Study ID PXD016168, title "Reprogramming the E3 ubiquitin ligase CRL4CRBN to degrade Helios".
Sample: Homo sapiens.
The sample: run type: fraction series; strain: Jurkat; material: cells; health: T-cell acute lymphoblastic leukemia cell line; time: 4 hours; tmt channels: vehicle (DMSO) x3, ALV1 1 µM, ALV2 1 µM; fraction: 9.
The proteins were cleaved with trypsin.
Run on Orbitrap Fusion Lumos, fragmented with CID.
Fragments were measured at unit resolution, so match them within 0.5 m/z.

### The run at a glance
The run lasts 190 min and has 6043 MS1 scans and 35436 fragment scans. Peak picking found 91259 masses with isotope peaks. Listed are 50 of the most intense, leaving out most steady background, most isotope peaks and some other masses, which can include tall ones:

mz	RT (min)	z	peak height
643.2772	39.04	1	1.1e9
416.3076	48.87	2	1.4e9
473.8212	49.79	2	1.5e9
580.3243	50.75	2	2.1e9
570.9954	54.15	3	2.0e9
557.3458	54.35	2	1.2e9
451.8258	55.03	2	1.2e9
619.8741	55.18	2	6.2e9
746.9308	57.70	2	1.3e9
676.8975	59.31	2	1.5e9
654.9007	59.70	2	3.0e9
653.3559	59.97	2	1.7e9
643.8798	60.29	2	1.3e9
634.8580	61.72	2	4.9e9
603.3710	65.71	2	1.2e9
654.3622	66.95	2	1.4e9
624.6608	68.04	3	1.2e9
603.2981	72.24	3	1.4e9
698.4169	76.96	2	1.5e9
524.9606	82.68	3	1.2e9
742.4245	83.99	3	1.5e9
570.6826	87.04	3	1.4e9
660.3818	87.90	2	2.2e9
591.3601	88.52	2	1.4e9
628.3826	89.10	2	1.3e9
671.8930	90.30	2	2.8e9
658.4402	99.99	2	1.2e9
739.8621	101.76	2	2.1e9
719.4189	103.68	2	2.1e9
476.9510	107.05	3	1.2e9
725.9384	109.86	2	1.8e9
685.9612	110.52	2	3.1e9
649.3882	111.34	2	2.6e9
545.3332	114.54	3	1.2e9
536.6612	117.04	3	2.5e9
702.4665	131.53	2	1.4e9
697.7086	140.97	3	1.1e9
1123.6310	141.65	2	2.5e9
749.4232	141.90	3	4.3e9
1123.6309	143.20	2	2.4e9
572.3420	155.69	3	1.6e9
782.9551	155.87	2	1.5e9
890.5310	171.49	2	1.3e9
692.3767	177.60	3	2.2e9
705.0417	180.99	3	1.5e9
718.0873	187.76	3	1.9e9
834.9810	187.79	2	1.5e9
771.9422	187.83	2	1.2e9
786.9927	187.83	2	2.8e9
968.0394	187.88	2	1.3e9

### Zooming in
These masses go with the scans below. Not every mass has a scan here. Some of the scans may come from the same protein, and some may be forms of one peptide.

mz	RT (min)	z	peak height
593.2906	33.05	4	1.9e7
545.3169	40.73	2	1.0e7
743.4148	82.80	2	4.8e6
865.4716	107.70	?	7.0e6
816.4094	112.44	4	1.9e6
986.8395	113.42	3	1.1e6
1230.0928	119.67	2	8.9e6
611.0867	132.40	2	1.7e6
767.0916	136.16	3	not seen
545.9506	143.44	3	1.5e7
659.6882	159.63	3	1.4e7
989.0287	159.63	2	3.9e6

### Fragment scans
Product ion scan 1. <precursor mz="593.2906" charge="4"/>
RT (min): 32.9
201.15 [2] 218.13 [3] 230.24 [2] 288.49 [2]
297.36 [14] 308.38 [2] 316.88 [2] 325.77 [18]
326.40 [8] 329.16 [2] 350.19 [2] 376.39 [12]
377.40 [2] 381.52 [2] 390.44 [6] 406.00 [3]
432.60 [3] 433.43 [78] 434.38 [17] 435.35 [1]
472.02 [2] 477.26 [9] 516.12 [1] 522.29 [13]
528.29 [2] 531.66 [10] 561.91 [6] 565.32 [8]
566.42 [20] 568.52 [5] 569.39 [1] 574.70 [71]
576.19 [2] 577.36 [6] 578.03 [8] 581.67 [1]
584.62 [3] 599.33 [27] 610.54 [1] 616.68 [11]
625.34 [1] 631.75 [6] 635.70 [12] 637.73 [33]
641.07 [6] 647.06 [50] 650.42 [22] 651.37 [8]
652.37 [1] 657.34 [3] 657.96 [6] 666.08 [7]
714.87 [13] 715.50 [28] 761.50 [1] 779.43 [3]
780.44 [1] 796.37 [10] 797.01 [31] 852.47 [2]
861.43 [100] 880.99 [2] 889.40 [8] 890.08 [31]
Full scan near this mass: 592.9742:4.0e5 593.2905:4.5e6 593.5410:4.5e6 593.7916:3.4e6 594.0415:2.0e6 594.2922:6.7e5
Fragment assignments:
297.36: y3++
325.77: y4++
376.39: y1
377.40: y1 isotope
390.44: y5++
406.00: b5++
433.43: y2
434.38: y2 isotope
477.26: b10+++
531.66: b11+++
574.70: b12+++
577.36: b8++
647.06: b14+++
650.42: y4
651.37: y4 isotope
657.34: b9++
714.87: b10++
779.43: y5
780.44: y5 isotope
796.37: b11++
889.40: b13++
Peptide call: [TMT6plex]-HTGERPFVC[Carbamidomethyl]DYEGC[Carbamidomethyl]GK[TMT6plex]
Confidence: 0.99

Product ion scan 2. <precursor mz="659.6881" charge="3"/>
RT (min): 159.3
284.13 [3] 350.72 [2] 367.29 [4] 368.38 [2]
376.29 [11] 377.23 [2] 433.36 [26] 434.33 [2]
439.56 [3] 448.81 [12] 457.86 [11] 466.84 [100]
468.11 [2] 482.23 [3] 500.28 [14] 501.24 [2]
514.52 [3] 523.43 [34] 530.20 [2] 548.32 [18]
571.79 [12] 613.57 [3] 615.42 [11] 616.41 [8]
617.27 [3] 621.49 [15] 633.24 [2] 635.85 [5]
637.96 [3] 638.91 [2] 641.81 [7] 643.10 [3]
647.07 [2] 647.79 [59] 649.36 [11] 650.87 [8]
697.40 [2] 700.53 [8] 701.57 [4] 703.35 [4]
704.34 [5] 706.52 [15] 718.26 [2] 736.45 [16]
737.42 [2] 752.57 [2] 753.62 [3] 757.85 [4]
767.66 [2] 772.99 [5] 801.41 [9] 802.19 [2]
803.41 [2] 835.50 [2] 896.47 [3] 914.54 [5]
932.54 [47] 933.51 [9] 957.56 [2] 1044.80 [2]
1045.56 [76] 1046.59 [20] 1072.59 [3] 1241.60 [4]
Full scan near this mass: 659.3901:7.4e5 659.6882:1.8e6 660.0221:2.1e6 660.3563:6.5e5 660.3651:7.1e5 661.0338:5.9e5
Fragment assignments:
376.29: y1
377.23: y1 isotope
433.36: y2
434.33: y2 isotope
457.86: y7-H2O++ or b5-H2O++
466.84: y7++
523.43: y8++ or b6++
548.32: y3
571.79: b7++
621.49: b8++
649.36: y4
706.52: b10-H2O++
736.45: y5
737.42: y5 isotope
801.41: b12++
835.50: y6
932.54: y7
933.51: y7 isotope
1045.56: b6 or y8
1241.60: b8
Peptide call: [TMT6plex]-WSNWEIPVSTDGK[TMT6plex]
Confidence: 0.99

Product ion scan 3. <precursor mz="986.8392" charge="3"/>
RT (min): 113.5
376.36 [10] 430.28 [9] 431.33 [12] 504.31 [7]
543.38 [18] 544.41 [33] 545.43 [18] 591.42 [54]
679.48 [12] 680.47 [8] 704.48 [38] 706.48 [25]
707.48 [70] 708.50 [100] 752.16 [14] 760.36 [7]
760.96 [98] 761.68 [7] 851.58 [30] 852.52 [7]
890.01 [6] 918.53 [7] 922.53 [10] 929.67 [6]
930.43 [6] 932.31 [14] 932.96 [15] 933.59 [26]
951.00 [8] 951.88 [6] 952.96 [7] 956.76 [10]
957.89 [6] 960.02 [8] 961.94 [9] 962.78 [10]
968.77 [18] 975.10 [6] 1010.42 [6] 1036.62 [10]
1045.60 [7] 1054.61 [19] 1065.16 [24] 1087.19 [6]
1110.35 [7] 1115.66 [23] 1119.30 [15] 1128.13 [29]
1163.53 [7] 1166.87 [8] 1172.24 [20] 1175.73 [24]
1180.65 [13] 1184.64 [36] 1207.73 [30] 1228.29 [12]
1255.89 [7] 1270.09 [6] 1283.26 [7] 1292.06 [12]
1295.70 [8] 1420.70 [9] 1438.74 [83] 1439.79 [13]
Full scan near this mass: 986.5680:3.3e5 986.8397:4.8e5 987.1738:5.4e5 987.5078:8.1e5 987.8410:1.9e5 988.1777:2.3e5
Fragment assignments:
376.36: y1
504.31: y2
591.42: y3
704.48: y4
760.96: y12++
851.58: y5
852.52: y5 isotope
890.01: b17++
922.53: y6
929.67: y15++
952.96: b19-H2O++
961.94: b19++
1036.62: y7
1045.60: b21-H2O++
1054.61: b21++
1065.16: y18++
1115.66: y19++
1119.30: b22-H2O++
1128.13: b22++
1172.24: y20++
1175.73: b23-H2O++
1180.65: y9
1184.64: b23++
1207.73: y21++
1228.29: b24++
1283.26: b25-H2O++
1292.06: b25++
1295.70: y10
1438.74: b14
1439.79: b14 isotope
Peptide call: TSENLALTGVDHSLPQDGSNAFISQK[TMT6plex]
Confidence: 0.99

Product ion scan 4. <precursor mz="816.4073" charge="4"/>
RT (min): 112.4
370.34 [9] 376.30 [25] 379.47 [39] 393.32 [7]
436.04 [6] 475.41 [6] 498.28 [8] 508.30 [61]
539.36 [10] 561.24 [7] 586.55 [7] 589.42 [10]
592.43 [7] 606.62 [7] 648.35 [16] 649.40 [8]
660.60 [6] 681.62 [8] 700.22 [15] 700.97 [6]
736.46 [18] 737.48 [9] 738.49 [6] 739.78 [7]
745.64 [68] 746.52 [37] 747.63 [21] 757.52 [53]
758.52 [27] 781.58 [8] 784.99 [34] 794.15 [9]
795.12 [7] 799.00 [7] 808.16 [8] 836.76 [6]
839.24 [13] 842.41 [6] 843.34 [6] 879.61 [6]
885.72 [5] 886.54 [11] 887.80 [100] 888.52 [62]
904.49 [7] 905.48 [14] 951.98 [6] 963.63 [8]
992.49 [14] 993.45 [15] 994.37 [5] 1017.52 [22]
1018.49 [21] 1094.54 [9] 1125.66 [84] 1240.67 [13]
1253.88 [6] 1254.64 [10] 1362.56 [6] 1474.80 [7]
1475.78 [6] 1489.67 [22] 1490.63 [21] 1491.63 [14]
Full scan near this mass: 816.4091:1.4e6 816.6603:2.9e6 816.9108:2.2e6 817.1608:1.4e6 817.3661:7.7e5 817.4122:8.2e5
Fragment assignments:
376.30: y1
379.47: y5++
436.04: y6++
475.41: y2
561.24: b3
589.42: y3
606.62: y9++
648.35: b4
649.40: b4 isotope
660.60: y4
745.64: b12++ or b5
757.52: y5
758.52: y5 isotope
781.58: y13-H2O++
784.99: b13-H2O++
794.15: b13++
839.24: y14++
842.41: b14++
887.80: y15++
905.48: b6
992.49: b7
1017.52: b18-H2O++
1253.88: b22++
1474.80: y12-H2O
1489.67: b12
1490.63: b12 isotope
Peptide call: [TMT6plex]-MAESPC[Carbamidomethyl]SPSGQQPPSPPSPDELPANVK[TMT6plex]
Confidence: 0.99

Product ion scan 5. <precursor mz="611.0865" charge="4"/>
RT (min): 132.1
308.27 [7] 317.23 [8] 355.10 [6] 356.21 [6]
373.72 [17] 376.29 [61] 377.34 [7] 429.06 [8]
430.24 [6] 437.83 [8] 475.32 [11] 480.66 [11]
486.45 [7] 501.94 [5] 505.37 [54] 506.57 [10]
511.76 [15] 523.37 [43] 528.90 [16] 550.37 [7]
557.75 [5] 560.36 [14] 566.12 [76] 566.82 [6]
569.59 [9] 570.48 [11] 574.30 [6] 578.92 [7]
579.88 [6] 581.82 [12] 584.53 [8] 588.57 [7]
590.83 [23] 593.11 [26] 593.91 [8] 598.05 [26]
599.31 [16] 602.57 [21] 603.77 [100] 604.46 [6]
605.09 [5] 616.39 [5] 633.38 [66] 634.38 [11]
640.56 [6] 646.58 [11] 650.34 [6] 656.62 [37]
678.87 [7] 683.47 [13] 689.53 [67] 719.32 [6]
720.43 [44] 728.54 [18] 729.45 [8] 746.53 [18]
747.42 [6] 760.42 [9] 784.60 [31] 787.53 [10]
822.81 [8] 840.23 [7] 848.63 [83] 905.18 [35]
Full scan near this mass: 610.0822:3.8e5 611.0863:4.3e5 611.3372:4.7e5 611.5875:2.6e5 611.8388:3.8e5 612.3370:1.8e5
Fragment assignments:
317.23: y3++
373.72: y4++
376.29: y1
377.34: y1 isotope
437.83: y5++
505.37: y2
506.57: y2 isotope
511.76: b7++
566.12: y7++
581.82: b9-H2O++
590.83: b9++
616.39: y3-NH3
633.38: y3
634.38: y3 isotope
656.62: b10++
720.43: b11++
728.54: y4-H2O
746.53: y4
747.42: y4 isotope
784.60: b12++
848.63: b13++
905.18: b14++
Peptide call: [TMT6plex]-LSLHNDISAMQQQLQEK[TMT6plex]
Confidence: 0.99

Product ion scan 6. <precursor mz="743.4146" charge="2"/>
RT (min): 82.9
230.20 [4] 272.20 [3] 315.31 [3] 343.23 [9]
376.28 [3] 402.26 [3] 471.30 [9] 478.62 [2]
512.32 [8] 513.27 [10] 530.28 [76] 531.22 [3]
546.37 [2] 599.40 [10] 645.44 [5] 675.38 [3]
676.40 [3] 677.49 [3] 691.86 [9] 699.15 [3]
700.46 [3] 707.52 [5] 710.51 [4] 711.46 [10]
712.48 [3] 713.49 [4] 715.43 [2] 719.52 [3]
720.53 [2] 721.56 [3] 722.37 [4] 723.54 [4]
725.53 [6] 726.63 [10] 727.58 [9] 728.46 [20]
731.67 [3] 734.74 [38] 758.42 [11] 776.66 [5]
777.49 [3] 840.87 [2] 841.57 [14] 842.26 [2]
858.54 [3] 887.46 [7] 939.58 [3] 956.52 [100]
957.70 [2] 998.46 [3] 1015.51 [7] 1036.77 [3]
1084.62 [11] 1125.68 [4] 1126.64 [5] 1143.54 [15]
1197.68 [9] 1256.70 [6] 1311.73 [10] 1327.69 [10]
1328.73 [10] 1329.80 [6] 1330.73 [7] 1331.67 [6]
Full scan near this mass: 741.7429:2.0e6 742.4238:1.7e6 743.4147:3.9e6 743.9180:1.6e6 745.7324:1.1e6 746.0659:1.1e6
Fragment assignments:
272.20: y2-NH3
315.31: a1
343.23: b1
402.26: y3
471.30: b2
512.32: y4-H2O
513.27: y4-NH3
530.28: y4
531.22: y4 isotope
599.40: b3
645.44: y5
700.46: a4
710.51: b4-H2O
711.46: b4-NH3
712.48: b4-NH3 isotope
728.46: b4
734.74: precursor-H2O++
758.42: y6
841.57: b5
887.46: y7
939.58: b6-NH3
956.52: b6
957.70: b6 isotope
998.46: y8-NH3
1015.51: y8
1084.62: b7
1126.64: y9-NH3
1143.54: y9
1197.68: b8
1311.73: b9
Peptide call: [TMT6plex]-LQQELDQLNR
Confidence: 0.99

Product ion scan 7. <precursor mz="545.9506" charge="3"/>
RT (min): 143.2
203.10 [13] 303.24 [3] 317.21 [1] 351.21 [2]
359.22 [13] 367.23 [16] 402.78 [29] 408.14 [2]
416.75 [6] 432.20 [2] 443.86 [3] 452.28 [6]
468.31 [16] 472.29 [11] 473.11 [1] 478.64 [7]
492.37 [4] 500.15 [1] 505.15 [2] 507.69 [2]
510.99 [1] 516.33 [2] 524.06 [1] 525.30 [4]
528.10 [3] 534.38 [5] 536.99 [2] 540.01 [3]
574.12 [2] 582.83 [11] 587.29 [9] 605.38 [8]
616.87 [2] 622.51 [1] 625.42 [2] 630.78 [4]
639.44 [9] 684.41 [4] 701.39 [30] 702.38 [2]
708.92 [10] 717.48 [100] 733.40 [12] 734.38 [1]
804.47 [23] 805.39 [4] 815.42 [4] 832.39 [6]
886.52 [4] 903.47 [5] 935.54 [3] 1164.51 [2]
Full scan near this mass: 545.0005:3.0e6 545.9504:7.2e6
Fragment assignments:
203.10: y2
351.21: y6++
359.22: y3
367.23: b4++
402.78: b5++
416.75: y7++
452.28: y8++
468.31: b6++
472.29: y4
473.11: y4 isotope
492.37: b2
525.30: b7++
540.01: precursor-H2O+++
582.83: b8++
587.29: y5
605.38: b3
639.44: b9++
684.41: y6-NH3
701.39: y6
702.38: y6 isotope
717.48: b10++
733.40: b4
734.38: b4 isotope
804.47: b5
805.39: b5 isotope
815.42: y7-NH3
832.39: y7
903.47: y8
935.54: b6
1164.51: b8
Peptide call: [TMT6plex]-DFLQAMNDIRPS
Confidence: 0.99

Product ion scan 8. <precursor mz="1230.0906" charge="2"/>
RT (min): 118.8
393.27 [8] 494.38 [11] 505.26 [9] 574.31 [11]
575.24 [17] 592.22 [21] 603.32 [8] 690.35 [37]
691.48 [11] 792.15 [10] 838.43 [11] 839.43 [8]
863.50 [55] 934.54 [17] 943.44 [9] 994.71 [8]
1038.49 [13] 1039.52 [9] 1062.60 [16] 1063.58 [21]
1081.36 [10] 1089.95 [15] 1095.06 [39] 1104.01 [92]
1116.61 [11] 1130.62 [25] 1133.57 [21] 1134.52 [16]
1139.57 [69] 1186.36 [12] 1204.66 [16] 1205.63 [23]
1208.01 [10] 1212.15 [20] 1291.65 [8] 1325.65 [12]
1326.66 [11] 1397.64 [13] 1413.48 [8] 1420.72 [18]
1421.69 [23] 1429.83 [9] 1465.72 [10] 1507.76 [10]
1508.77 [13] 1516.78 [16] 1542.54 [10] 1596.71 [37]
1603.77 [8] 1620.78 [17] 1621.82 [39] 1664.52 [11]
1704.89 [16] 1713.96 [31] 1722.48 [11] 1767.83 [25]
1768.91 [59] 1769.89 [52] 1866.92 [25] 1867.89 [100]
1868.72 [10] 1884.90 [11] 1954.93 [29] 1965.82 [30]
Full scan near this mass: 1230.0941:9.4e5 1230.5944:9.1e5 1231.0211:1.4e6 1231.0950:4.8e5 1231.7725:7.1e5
Fragment assignments:
575.24: b3
603.32: y3
690.35: b4
691.48: b4 isotope
863.50: y5
943.44: b7
1139.57: y7-H2O
1325.65: y9-NH3
1326.66: y9-NH3 isotope
1429.83: y10
1465.72: b12
1516.78: y11
1596.71: b13
1769.89: y14
1866.92: y15-H2O
1867.89: y15-NH3
1868.72: y15-NH3 isotope
1884.90: y15
Peptide call: [TMT6plex]-DDDDGPVSSQGYMPYLNK[TMT6plex]
Confidence: 0.90

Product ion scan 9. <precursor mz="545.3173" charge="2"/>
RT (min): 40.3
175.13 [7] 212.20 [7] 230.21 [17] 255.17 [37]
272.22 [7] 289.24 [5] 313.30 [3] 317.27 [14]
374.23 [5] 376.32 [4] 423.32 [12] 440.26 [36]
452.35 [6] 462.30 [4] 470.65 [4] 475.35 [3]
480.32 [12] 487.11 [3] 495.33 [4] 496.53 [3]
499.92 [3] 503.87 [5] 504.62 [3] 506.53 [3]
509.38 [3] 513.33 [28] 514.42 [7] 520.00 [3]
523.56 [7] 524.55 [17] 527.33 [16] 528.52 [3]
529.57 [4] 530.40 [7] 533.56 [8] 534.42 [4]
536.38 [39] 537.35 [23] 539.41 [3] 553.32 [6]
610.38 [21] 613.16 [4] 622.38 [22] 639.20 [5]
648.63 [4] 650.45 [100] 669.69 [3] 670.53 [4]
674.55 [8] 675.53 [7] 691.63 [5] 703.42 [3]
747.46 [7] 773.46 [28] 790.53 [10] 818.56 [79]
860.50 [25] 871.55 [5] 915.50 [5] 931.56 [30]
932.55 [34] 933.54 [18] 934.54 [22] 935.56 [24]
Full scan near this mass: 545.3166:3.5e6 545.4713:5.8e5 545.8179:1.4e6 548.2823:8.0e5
Fragment assignments:
175.13: y1
255.17: y2-NH3
272.22: y2
289.24: a1
317.27: b1
423.32: y4-NH3
440.26: y4
452.35: a2
462.30: b2-H2O
480.32: b2
509.38: a3
536.38: precursor-H2O++
537.35: b3
553.32: y5
610.38: y6
622.38: a4
650.45: b4
747.46: b5
773.46: y7
790.53: a6
818.56: b6
915.50: b7
Peptide call: [TMT6plex]-SYGIPAPR
Confidence: 0.99

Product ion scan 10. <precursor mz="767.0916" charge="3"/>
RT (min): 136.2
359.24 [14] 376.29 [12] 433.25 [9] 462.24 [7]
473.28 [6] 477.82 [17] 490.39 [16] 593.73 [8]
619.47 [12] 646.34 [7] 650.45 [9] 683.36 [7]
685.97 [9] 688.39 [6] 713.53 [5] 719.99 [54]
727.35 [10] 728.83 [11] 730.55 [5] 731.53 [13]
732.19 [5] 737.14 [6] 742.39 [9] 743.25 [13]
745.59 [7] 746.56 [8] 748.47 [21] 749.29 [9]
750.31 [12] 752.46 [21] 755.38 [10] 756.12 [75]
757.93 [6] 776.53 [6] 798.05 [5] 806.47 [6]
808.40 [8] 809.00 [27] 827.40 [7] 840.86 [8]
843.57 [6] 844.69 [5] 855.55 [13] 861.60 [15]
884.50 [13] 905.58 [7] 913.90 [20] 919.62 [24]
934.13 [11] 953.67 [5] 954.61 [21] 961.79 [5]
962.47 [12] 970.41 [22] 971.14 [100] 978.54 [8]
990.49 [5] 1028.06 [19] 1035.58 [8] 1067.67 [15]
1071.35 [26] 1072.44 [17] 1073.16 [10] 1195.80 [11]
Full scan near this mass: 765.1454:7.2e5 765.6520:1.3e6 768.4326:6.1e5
Fragment assignments:
376.29: y1
473.28: y2-NH3
490.39: y2
619.47: y3
719.99: b10++
727.35: b4
748.47: y4
749.29: y4 isotope
776.53: b11++
855.55: b5
861.60: y5
905.58: b13++
953.67: b14-H2O++
954.61: b6
971.14: y14++
990.49: y6
1067.67: b7
1195.80: b8
Peptide call: [TMT6plex]-QQQLQVLQNEIEENK[TMT6plex]
Confidence: 0.99

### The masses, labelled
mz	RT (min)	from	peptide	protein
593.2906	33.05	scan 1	[TMT6plex]-HTGERPFVC[Carbamidomethyl]DYEGC[Carbamidomethyl]GK[TMT6plex]	GTF3A
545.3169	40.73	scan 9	[TMT6plex]-SYGIPAPR	AFG2A
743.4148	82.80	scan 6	[TMT6plex]-LQQELDQLNR	CNTRL
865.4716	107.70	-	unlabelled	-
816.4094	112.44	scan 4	[TMT6plex]-MAESPC[Carbamidomethyl]SPSGQQPPSPPSPDELPANVK[TMT6plex]	SCRIB
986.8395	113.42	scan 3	TSENLALTGVDHSLPQDGSNAFISQK[TMT6plex]	CCNT1
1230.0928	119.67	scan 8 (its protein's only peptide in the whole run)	[TMT6plex]-DDDDGPVSSQGYMPYLNK[TMT6plex]	DEF6 (rests on one peptide)
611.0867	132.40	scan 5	[TMT6plex]-LSLHNDISAMQQQLQEK[TMT6plex]	CNTRL
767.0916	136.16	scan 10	[TMT6plex]-QQQLQVLQNEIEENK[TMT6plex]	CNTRL
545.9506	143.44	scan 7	[TMT6plex]-DFLQAMNDIRPS	AFG2A
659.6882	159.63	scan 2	[TMT6plex]-WSNWEIPVSTDGK[TMT6plex]	CCNT1 (or a close relative)
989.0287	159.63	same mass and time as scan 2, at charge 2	[TMT6plex]-WSNWEIPVSTDGK[TMT6plex]	CCNT1 (or a close relative)

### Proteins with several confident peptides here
- Scans 2 and 3: 2 peptides of Cyclin-T1 (CCNT1, O60563). These scans cover residues 207-219 and 351-376 of its 726 residues. 1 of the peptides could also come from a close relative.
- Scans 5, 6 and 10: 3 peptides of Centriolin (CNTRL, Q7Z7A1). These scans cover residues 1834-1843, 1846-1862 and 1926-1940 of its 2325 residues.
- Scans 7 and 9: 2 peptides of ATPase family gene 2 protein homolog A (AFG2A, Q8NB90). These scans cover residues 381-388 and 601-612 of its 893 residues.